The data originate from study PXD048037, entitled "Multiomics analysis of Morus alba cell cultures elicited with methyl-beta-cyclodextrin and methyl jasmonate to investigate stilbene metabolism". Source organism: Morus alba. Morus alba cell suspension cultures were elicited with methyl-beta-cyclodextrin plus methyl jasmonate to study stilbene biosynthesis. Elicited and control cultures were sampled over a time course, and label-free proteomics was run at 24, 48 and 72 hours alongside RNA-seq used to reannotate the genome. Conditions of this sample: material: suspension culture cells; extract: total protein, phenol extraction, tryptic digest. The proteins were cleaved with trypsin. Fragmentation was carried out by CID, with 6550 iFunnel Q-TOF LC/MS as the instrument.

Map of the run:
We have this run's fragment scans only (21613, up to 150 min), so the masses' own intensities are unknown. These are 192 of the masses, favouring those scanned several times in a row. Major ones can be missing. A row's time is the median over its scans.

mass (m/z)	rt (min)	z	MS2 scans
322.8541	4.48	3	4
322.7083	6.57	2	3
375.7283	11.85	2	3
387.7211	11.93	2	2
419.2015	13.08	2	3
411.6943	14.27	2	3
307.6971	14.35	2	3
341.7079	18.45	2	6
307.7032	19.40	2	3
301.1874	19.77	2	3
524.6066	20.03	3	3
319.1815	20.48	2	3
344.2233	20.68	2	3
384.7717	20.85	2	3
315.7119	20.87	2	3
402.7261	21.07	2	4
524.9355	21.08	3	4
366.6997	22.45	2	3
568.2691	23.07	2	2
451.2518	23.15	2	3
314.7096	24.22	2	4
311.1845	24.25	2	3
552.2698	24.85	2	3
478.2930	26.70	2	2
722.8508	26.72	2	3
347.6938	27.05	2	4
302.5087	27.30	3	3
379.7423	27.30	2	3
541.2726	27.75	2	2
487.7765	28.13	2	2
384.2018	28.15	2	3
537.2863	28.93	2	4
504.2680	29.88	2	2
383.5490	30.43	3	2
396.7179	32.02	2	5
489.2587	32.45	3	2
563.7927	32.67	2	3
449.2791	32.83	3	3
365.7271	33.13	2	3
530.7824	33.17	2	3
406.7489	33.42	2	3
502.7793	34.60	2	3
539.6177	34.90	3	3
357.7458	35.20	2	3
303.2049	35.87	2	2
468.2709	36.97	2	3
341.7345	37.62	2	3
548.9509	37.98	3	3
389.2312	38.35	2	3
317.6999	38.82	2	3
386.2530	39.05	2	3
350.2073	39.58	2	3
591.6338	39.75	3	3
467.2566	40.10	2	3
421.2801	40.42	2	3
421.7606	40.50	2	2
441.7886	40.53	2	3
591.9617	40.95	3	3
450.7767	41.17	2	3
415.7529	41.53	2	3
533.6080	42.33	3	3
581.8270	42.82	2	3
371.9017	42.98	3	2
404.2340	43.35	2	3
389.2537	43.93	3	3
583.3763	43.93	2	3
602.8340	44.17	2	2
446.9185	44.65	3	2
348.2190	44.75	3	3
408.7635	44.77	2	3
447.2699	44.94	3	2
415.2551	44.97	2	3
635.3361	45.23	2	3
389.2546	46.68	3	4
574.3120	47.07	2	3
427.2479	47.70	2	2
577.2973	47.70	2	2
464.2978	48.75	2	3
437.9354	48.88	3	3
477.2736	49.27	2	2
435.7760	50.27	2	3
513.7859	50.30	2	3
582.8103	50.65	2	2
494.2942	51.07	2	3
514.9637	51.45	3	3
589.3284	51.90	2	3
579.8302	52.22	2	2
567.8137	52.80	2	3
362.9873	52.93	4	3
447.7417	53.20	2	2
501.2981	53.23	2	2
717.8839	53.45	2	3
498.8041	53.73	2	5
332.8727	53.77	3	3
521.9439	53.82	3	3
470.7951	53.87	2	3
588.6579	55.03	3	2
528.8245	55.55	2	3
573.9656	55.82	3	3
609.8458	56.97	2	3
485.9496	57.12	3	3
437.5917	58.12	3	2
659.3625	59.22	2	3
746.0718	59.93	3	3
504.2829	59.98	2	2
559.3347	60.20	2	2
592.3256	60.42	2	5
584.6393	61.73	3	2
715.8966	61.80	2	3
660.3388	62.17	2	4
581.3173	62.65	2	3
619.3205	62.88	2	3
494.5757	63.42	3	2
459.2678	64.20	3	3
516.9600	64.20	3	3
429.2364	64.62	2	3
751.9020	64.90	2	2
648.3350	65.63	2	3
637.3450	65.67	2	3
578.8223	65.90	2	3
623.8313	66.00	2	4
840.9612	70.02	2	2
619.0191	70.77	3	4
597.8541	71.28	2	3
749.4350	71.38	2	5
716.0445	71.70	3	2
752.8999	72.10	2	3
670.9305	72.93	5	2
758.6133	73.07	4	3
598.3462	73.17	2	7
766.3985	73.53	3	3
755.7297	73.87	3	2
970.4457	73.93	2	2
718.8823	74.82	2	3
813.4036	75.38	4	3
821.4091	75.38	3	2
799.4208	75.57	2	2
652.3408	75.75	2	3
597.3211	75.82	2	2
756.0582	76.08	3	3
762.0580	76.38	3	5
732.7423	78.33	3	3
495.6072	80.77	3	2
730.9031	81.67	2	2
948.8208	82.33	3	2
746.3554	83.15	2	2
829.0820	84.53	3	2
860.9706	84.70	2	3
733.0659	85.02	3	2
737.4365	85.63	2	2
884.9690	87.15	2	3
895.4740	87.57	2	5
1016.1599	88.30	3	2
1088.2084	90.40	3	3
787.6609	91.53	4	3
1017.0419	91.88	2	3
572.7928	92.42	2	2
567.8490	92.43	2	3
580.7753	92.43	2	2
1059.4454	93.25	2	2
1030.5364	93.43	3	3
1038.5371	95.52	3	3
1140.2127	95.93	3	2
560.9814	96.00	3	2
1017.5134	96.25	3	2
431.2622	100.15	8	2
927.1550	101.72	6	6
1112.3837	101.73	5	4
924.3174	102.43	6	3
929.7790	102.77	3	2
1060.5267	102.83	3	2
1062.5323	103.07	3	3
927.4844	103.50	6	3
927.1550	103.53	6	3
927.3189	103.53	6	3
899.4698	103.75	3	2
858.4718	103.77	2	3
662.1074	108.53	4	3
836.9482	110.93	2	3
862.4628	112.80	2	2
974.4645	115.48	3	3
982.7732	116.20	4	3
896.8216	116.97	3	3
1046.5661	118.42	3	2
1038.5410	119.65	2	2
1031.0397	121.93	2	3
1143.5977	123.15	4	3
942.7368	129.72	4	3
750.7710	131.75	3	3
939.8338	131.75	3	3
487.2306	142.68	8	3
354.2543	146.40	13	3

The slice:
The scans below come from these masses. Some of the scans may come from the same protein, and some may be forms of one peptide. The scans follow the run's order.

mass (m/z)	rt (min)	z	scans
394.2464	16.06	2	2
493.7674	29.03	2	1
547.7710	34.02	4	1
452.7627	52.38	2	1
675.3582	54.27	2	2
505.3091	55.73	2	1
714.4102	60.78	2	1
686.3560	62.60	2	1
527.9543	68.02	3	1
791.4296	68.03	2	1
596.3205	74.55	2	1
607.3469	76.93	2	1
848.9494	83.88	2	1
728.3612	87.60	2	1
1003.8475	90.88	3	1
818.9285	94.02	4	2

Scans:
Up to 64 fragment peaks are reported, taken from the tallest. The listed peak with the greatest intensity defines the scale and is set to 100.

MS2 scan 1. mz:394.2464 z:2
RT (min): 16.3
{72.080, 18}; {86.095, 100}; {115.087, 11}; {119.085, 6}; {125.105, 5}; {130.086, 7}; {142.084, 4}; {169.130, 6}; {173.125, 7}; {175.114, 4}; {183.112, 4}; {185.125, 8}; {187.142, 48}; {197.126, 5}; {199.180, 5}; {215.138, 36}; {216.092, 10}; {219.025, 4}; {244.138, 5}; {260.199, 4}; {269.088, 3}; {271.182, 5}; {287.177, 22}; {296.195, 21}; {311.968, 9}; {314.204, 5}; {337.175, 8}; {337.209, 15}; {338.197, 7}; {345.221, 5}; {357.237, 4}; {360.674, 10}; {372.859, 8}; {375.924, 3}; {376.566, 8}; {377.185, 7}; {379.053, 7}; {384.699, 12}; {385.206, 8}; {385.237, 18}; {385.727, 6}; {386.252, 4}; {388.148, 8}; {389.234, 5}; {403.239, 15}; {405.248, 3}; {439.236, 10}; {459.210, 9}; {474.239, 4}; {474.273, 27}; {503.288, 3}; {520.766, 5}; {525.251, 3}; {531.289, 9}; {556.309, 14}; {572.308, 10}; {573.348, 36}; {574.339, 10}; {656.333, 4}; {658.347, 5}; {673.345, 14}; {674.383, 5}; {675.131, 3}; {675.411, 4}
Marked peaks: 175.114 [y1], 403.239 [y3], 474.273 [y4], 573.348 [y5], 287.177 [y5++], 674.383 [y6], 215.138 [b2], 314.204 [b3], 385.237 [b4], 556.309 [y5-NH3], 197.126 [b2-H2O], 296.195 [b3-H2O], 187.142 [a2], 385.727 [parent-NH3++], 72.080 [immonium V], 86.095 [immonium L/I]
Possible sequences:
- LTVAGK(+43.01)R (0.80)

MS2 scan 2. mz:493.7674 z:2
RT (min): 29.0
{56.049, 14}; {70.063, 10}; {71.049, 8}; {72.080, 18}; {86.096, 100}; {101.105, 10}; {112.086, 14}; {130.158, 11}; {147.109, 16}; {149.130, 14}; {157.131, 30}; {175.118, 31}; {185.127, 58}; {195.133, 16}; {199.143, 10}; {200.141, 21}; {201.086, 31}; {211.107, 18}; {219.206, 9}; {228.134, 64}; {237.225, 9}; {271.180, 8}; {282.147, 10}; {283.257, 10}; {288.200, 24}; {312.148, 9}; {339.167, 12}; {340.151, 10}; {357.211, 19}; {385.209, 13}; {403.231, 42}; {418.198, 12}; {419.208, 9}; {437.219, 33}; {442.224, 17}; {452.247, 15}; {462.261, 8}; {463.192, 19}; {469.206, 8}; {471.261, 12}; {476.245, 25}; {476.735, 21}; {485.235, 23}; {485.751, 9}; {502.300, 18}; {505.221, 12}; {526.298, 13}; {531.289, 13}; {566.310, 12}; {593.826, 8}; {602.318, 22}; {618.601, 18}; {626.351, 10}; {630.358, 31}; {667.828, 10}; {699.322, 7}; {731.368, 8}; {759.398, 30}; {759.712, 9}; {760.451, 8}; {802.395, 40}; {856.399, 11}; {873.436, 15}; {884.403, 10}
Marked peaks: 175.118 [y1], 288.200 [y2], 403.231 [y3], 502.300 [y4], 630.358 [y5], 759.398 [y6], 873.436 [y7], 437.219 [y7++], 228.134 [b2], 485.235 [b4], 699.322 [b6], 271.180 [y2-NH3], 211.107 [b2-NH3], 339.167 [b3-H2O], 340.151 [b3-NH3], 200.141 [a2], 72.080 [immonium V], 86.096 [immonium L/I], 112.086 [immonium R-NH3]
Possible sequences:
- LNEQVDLR (0.99)

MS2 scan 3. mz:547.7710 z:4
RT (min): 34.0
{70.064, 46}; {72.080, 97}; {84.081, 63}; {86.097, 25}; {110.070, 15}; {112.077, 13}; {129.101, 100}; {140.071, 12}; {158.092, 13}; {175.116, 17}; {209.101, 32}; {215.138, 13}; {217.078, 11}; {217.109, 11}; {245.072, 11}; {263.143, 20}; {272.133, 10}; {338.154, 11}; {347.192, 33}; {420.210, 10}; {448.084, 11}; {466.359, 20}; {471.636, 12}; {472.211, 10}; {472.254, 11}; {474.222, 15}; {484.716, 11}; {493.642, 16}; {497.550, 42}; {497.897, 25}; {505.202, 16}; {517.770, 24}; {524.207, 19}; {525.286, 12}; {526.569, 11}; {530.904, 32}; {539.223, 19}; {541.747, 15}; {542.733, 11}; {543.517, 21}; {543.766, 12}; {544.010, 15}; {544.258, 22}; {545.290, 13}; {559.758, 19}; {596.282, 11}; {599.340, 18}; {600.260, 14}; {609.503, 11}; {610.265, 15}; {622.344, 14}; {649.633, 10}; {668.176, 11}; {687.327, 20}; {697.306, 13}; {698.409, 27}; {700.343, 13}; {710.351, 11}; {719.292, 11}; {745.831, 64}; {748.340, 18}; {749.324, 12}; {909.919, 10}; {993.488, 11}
Marked peaks: 175.116 [y1], 525.286 [y4], 622.344 [y5], 347.192 [y6++], 484.716 [y8++], 541.747 [y9++], 610.265 [y10++], 697.306 [y12++], 745.831 [y13++], 497.550 [y13+++], 649.633 [y17+++], 687.327 [y18+++], 599.340 [b5], 698.409 [b6], 748.340 [b13++], 158.092 [y1-NH3], 272.133 [y2-NH3], 545.290 [b10-NH3++], 543.517 [parent-NH3++++], 70.064 [immonium P], 72.080 [immonium V], 84.081 [immonium K-NH3], 86.097 [immonium L/I], 110.070 [immonium H], 543.766 [parent-NH3++++ isotope]
Possible sequences:
- KLEDIVPSSHNC(+57.02)DAPHVNR (0.75)

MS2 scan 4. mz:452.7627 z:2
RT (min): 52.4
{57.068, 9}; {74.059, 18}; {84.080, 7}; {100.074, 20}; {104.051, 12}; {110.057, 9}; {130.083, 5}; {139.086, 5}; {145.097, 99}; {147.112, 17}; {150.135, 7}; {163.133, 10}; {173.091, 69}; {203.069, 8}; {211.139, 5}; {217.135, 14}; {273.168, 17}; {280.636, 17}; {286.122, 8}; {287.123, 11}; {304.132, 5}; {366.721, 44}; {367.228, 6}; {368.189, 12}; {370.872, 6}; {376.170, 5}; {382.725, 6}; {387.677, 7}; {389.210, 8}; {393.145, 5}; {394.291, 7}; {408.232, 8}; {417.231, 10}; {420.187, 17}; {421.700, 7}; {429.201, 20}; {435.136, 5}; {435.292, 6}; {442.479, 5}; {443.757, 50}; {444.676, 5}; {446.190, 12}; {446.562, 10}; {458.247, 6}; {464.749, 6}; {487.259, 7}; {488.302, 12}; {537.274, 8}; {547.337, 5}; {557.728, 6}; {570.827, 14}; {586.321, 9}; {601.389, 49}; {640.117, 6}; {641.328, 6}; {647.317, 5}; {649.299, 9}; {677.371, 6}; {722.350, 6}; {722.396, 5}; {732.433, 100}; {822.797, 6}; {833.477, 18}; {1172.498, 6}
Marked peaks: 147.112 [y1], 488.302 [y4], 601.389 [y5], 732.433 [y6], 366.721 [y6++], 833.477 [y7], 173.091 [b2], 304.132 [b3], 408.232 [y7-H2O++], 286.122 [b3-H2O], 641.328 [b6-H2O], 145.097 [a2], 443.757 [parent-H2O++], 487.259 [int MLEL], 74.059 [immonium T], 84.080 [immonium K-NH3], 104.051 [immonium M]
Possible sequences:
- ATMLELVK (0.99)

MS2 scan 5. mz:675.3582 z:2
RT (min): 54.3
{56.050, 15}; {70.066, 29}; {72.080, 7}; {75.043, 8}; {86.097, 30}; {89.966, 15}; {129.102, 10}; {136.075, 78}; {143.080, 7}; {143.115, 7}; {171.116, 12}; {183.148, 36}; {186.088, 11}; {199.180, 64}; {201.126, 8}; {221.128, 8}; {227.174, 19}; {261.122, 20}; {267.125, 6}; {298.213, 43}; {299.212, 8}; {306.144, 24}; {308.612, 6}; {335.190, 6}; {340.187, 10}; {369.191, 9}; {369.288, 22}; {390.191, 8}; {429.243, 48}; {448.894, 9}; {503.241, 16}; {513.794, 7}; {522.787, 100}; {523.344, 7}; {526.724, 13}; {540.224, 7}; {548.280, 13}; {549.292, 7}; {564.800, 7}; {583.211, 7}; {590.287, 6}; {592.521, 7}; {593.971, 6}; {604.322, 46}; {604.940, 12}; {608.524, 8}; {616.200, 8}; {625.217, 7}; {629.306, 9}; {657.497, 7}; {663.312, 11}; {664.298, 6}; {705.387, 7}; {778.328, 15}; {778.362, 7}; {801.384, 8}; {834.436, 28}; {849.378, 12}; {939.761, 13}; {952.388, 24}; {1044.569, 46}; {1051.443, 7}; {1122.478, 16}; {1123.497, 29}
Marked peaks: 429.243 [y4], 705.387 [y6], 834.436 [y7], 1044.569 [y9], 522.787 [y9++], 604.322 [y10++], 143.080 [b2], 306.144 [b3], 129.102 [y1-H2O], 201.126 [y2-NH3], 186.088 [int NA], 261.122 [int YP], 340.187 [int PIE], 70.066 [immonium P], 86.097 [immonium L/I], 136.075 [immonium Y]
Possible sequences:
- AAYPIEYIPNAK (0.90)

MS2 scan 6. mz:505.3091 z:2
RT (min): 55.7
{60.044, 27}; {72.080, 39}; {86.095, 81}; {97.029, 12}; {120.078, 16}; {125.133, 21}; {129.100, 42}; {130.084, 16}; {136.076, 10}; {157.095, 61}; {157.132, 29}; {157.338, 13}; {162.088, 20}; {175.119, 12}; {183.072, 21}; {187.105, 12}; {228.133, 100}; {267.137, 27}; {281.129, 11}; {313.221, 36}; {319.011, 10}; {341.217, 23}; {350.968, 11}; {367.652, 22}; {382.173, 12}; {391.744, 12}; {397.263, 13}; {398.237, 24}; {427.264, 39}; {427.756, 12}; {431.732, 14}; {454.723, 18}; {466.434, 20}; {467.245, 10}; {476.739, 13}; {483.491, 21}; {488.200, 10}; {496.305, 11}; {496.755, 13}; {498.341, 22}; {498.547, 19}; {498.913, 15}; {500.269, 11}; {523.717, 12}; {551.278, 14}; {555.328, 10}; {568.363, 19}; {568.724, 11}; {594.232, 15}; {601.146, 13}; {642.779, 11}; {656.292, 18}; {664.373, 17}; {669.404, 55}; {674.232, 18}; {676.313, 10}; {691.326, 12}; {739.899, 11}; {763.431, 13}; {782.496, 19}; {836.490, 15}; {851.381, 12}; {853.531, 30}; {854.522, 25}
Marked peaks: 175.119 [y1], 498.341 [y4], 669.404 [y6], 782.496 [y7], 391.744 [y7++], 853.531 [y8], 427.264 [y8++], 157.095 [b2], 228.133 [b3], 341.217 [b4], 398.237 [b5], 836.490 [y8-NH3], 129.100 [a2], 313.221 [a4], 496.305 [parent-H2O++], 72.080 [immonium V], 86.095 [immonium L/I]
Possible sequences:
- GVAIGNPLLR (0.90)

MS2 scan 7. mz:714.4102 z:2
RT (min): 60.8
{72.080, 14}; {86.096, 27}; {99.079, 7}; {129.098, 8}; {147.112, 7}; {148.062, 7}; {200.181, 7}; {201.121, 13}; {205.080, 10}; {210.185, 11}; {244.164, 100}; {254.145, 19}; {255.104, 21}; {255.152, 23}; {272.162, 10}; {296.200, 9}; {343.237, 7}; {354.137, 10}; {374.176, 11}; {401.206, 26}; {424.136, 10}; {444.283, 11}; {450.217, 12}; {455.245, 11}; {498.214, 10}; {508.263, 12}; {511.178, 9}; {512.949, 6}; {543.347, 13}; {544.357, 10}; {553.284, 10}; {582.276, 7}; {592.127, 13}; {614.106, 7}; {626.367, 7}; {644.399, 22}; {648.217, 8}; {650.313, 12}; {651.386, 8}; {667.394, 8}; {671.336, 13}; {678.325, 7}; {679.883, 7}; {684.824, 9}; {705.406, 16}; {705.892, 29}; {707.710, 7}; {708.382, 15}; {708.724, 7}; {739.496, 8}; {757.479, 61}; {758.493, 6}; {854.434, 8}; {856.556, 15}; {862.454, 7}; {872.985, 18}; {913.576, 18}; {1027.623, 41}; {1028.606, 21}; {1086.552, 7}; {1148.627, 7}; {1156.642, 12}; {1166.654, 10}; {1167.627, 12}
Marked peaks: 147.112 [y1], 244.164 [y2], 343.237 [y3], 444.283 [y4], 543.347 [y5], 644.399 [y6], 757.479 [y7], 856.556 [y8], 913.576 [y9], 1027.623 [y10], 1156.642 [y11], 272.162 [b3], 401.206 [b4], 671.336 [b7], 626.367 [y12-H2O++], 498.214 [b5-NH3], 1166.654 [b12-H2O], 1167.627 [b12-NH3], 705.406 [parent-H2O++], 705.892 [parent-NH3++], 72.080 [immonium V], 86.096 [immonium L/I]
Possible sequences:
- ASLENGVLTVTVPK (0.75)

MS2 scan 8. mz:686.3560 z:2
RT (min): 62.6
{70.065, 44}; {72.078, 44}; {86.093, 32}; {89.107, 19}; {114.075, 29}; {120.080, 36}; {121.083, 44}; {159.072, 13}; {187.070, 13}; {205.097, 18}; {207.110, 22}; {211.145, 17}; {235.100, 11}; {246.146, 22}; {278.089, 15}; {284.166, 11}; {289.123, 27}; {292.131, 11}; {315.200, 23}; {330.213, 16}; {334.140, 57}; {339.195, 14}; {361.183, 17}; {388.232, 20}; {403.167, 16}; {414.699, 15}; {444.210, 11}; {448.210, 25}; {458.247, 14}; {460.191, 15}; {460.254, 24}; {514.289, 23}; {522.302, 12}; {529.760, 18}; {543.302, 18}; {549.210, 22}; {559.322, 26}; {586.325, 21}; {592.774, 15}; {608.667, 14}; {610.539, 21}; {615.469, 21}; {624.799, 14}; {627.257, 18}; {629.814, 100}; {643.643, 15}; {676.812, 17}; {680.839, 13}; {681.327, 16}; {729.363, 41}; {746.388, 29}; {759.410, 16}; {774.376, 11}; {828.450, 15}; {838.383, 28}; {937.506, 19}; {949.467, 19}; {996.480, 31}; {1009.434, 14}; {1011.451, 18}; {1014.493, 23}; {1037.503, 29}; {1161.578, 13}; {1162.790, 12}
Marked peaks: 315.200 [y3], 729.363 [y7], 828.450 [y8], 1014.493 [y10], 1161.578 [y11], 629.814 [y12++], 211.145 [b2], 996.480 [y10-H2O], 330.213 [a3], 334.140 [int FGE], 70.065 [immonium P], 72.078 [immonium V], 120.080 [immonium F]
Possible sequences:
- IPFGEVWGGNPAK (0.99)

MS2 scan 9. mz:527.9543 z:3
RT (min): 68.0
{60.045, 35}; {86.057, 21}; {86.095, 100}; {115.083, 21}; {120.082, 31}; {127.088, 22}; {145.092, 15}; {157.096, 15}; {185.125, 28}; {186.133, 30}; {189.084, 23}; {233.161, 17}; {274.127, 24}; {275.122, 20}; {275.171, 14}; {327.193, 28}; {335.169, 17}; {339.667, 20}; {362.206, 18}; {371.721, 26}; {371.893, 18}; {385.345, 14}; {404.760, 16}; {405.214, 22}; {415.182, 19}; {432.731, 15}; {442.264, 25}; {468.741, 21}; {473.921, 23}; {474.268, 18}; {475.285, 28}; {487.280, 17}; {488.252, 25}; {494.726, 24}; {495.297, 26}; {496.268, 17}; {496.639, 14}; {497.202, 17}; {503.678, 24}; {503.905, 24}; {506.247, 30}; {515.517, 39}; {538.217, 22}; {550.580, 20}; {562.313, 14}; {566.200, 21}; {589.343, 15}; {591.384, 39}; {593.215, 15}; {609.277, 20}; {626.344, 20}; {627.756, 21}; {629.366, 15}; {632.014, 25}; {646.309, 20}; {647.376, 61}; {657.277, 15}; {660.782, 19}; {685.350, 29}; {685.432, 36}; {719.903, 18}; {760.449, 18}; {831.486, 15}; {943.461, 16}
Marked peaks: 275.171 [y3], 362.206 [y4], 475.285 [y5], 647.376 [y7], 760.449 [y8], 831.486 [y9], 405.214 [b4], 629.366 [y7-H2O], 371.721 [y8-H2O++], 488.252 [b5-H2O], 60.045 [immonium S], 86.095 [immonium L/I], 120.082 [immonium F]
Possible sequences:
- GSFITSTGALATLSGAK (0.90)

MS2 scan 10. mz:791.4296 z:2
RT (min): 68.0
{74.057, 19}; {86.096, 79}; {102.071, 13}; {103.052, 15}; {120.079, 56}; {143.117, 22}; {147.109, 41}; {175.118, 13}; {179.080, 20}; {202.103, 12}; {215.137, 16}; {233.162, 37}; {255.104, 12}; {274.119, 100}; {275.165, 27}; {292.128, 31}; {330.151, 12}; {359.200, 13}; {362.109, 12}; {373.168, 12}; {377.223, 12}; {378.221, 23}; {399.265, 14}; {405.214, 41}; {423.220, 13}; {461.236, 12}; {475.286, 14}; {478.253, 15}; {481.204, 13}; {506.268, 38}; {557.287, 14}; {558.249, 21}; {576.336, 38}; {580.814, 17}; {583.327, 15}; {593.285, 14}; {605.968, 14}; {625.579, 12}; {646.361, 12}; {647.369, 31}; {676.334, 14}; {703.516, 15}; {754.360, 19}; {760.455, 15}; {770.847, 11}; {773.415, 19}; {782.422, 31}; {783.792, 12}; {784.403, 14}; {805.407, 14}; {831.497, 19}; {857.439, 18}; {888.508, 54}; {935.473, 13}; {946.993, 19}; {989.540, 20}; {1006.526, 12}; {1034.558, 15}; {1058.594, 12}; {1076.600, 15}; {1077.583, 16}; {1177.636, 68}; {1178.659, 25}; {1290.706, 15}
Same neutral mass as scan 9, in a different charge state and at about the same time. The peaks in common include that scan's b4, y5, y7, y8 and y9.
Marked peaks: 475.286 [y5], 576.336 [y6], 647.369 [y7], 760.455 [y8], 831.497 [y9], 888.508 [y10], 1076.600 [y12], 1177.636 [y13], 1290.706 [y14], 292.128 [b3], 405.214 [b4], 506.268 [b5], 593.285 [b6], 935.473 [b10], 1006.526 [b11], 1058.594 [y12-H2O], 580.814 [y13-NH3++], 274.119 [b3-H2O], 676.334 [b7-H2O], 782.422 [parent-H2O++], 215.137 [int IT], 86.096 [immonium L/I], 120.079 [immonium F]
Possible sequences:
- GSFITSTGALATLSGAK (0.99)

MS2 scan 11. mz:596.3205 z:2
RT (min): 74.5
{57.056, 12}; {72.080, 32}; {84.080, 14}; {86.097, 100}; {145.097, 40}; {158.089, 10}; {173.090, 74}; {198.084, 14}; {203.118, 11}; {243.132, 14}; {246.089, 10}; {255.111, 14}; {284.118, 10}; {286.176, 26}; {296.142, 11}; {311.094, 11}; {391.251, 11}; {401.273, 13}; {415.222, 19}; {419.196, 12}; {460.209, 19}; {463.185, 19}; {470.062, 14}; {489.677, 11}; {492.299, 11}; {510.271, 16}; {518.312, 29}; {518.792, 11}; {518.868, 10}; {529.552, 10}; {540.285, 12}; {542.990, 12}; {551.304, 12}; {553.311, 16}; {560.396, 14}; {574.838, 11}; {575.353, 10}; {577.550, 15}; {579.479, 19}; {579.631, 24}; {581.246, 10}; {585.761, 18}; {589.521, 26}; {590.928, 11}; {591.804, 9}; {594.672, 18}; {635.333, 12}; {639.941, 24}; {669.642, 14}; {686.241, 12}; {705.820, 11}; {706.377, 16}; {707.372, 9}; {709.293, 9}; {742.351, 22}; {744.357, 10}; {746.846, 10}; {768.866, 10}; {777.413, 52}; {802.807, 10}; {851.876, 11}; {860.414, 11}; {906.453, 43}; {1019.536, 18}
Marked peaks: 635.333 [y5], 706.377 [y6], 777.413 [y7], 906.453 [y8], 1019.536 [y9], 510.271 [y9++], 173.090 [b2], 286.176 [b3], 415.222 [b4], 145.097 [a2], 246.089 [int AAC], 86.097 [immonium L/I]
Possible sequences:
- TAIEAACMLLR (0.90)

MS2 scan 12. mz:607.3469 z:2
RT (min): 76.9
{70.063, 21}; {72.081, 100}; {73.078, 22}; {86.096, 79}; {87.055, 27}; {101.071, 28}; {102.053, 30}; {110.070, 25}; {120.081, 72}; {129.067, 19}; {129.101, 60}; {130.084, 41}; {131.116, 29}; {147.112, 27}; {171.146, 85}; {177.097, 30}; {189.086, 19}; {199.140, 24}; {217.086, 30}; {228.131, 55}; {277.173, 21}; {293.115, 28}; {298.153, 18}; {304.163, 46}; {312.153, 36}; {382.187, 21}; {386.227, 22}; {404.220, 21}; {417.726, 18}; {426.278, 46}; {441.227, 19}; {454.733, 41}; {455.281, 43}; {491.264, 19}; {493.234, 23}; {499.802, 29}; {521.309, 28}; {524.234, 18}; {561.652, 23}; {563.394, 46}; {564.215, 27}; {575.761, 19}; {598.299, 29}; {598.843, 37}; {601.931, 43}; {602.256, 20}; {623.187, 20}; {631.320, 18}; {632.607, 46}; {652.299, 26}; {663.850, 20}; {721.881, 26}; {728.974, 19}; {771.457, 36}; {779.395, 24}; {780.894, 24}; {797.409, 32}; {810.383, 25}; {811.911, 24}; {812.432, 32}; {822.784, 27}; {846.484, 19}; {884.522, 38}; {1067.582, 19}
Marked peaks: 147.112 [y1], 521.309 [y5], 771.457 [y7], 386.227 [y7++], 884.522 [y8], 217.086 [b2], 404.220 [b8++], 1067.582 [b10], 129.101 [y1-H2O], 130.084 [y1-NH3], 312.153 [b3-H2O], 189.086 [a2], 598.843 [parent-NH3++], 228.131 [int LGG], 86.096 [immonium L/I], 110.070 [immonium H], 120.081 [immonium F]
Possible sequences:
- DTLLHLGGLFK (0.90)

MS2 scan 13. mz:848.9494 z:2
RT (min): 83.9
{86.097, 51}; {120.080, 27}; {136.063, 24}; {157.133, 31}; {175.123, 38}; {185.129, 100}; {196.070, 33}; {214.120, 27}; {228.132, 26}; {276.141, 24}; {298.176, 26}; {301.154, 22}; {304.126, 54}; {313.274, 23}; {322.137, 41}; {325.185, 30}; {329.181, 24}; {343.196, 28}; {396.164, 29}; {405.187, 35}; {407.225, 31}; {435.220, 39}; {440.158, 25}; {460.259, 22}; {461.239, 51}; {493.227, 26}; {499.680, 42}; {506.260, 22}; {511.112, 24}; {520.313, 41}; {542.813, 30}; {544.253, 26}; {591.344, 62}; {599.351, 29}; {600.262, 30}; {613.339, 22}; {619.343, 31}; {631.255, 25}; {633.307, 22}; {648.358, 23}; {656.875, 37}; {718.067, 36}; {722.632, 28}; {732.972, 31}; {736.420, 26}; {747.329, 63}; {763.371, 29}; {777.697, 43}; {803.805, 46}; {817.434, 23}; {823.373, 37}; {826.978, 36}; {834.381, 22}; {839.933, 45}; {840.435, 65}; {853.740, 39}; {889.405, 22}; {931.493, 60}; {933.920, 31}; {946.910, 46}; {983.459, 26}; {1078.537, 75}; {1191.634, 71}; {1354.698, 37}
Marked peaks: 817.434 [y7], 1191.634 [y10], 1354.698 [y11], 185.129 [b2], 343.196 [b4], 506.260 [b5], 619.343 [b6], 325.185 [b4-H2O], 157.133 [a2], 591.344 [a6], 839.933 [parent-H2O++], 840.435 [parent-NH3++], 304.126 [int ASY-H2O], 322.137 [int ASY], 435.220 [int LASY], 86.097 [immonium L/I], 120.080 [immonium F]
Possible sequences:
- ALASYLFNTEEALVR (0.90)

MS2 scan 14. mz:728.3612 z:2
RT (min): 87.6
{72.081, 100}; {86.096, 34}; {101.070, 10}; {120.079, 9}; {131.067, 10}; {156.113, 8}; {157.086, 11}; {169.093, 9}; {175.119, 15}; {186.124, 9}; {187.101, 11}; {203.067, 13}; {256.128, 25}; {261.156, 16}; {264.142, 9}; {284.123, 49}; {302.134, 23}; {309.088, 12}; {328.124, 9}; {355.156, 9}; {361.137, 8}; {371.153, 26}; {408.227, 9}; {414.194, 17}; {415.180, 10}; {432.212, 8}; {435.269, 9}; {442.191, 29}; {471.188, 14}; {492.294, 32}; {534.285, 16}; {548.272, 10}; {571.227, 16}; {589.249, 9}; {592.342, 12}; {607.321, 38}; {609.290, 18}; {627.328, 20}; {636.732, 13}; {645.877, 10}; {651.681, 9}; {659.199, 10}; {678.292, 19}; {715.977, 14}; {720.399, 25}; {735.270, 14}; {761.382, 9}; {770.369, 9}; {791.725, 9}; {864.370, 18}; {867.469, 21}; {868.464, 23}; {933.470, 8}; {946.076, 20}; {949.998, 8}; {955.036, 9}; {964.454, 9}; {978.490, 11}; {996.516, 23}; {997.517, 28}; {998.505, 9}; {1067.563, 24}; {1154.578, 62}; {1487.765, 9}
Marked peaks: 175.119 [y1], 435.269 [y3], 492.294 [y4], 607.321 [y5], 720.399 [y6], 867.469 [y7], 996.516 [y8], 1067.563 [y9], 534.285 [y9++], 1154.578 [y10], 627.328 [y11++], 203.067 [b2], 302.134 [b3], 589.249 [b6], 978.490 [y8-H2O], 284.123 [b3-H2O], 371.153 [b4-H2O], 442.191 [b5-H2O], 571.227 [b6-H2O], 72.081 [immonium V], 86.096 [immonium L/I], 120.079 [immonium F], 997.517 [y8 isotope]
Possible sequences:
- DSVSAEFLDGFLR (0.99)

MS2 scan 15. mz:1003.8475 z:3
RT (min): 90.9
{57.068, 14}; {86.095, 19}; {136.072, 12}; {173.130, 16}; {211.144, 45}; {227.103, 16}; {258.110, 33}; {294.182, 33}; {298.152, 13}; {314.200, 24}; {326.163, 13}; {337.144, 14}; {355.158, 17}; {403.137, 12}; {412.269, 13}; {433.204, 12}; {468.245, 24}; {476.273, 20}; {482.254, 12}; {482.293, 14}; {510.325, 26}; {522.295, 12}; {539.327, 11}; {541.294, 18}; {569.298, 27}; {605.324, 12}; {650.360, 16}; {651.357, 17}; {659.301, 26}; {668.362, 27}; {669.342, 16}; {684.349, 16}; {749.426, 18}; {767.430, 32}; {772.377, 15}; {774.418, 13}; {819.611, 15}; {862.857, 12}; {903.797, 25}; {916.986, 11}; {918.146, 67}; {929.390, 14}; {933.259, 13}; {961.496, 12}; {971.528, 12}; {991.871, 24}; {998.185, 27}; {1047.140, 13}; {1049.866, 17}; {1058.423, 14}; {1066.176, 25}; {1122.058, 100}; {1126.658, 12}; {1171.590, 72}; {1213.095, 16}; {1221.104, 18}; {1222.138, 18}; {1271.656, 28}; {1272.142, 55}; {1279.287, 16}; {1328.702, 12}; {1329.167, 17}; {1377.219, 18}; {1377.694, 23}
Marked peaks: none
Possible sequences: no confident match

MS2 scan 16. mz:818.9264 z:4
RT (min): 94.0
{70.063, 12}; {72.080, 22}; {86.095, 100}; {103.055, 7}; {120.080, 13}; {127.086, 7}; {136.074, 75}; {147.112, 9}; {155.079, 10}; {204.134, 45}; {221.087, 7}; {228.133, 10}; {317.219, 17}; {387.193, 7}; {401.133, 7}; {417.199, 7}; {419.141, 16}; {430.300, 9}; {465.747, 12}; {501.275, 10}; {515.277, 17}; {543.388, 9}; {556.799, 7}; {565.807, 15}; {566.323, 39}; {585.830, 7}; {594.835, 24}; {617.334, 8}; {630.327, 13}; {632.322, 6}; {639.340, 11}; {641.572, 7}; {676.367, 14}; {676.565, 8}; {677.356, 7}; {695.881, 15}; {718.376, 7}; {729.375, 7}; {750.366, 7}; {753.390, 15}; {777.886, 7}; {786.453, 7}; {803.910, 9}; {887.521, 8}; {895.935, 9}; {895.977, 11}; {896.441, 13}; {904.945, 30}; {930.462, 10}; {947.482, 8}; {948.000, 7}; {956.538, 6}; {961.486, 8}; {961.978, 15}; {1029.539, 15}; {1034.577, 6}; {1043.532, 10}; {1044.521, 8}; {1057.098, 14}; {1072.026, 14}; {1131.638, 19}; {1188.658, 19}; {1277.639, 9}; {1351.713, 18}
Marked peaks: 147.112 [y1], 204.134 [y2], 317.219 [y3], 430.300 [y4], 543.388 [y5], 887.521 [y8], 1034.577 [y9], 1131.638 [y10], 566.323 [y10++], 1188.658 [y11], 594.835 [y11++], 1351.713 [y12], 676.367 [y12++], 930.462 [b9], 465.747 [b9++], 1029.539 [b10], 515.277 [b10++], 565.807 [b11++], 1277.639 [b12], 639.340 [b12++], 695.881 [b13++], 753.390 [b14++], 803.910 [b15++], 904.945 [b17++], 961.486 [b18++], 585.830 [y11-H2O++], 556.799 [b11-H2O++], 630.327 [b12-H2O++], 895.935 [b17-H2O++], 417.199 [int LDTS], 419.141 [int DTSD], 70.063 [immonium P], 72.080 [immonium V], 86.095 [immonium L/I], 120.080 [immonium F], 136.074 [immonium Y], 896.441 [b17-H2O++ isotope]
Possible sequences:
- LIHHAVDSGVTFLDTSDLYGPFTNEILLGK (0.99)

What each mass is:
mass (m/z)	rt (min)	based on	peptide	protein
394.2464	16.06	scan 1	LTVAGK(+43.01)R (uncertain)	SHSP domain-containing protein (W9RLQ2), if the peptide is right
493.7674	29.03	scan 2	LNEQVDLR	Altered inheritance of mitochondria protein 32 (W9SPZ8)
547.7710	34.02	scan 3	KLEDIVPSSHNC(+57.02)DAPHVNR (uncertain)	-
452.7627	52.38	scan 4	ATMLELVK	T-complex protein 1 subunit gamma (W9RFH2)
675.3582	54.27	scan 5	AAYPIEYIPNAK	phosphoenolpyruvate carboxykinase (ATP) (W9RZL3)
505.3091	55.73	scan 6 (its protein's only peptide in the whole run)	GVAIGNPLLR	Carboxypeptidase (W9S5E6) (rests on one peptide)
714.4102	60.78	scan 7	ASLENGVLTVTVPK (uncertain)	-
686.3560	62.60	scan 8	IPFGEVWGGNPAK	Gamma carbonic anhydrase 1 (W9RQB8)
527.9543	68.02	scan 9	GSFITSTGALATLSGAK	phosphoenolpyruvate carboxykinase (ATP) (W9RZL3)
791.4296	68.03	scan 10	GSFITSTGALATLSGAK	phosphoenolpyruvate carboxykinase (ATP) (W9RZL3)
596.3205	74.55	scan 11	TAIEAACMLLR	T-complex protein 1 subunit gamma (W9RFH2)
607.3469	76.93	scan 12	DTLLHLGGLFK	phosphoenolpyruvate carboxykinase (ATP) (W9RZL3)
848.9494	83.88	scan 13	ALASYLFNTEEALVR	Chaperone protein (W9R4N2)
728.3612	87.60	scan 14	DSVSAEFLDGFLR	SHSP domain-containing protein (W9RLQ2)
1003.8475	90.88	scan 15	unknown	-
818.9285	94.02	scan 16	LIHHAVDSGVTFLDTSDLYGPFTNEILLGK	NADP-dependent oxidoreductase domain-containing protein (W9RWA1)

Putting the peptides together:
- Scans 4 and 11: 2 peptides of T-complex protein 1 subunit gamma (L484_020407, W9RFH2, Morus notabilis). These scans cover residues 954-961 and 1314-1324 of its 1362 residues.
- Scans 5, 9, 10 and 12: 3 peptides of phosphoenolpyruvate carboxykinase (ATP) (L484_025529, W9RZL3, Morus notabilis). These scans cover residues 166-182, 452-463 and 629-639 of its 667 residues.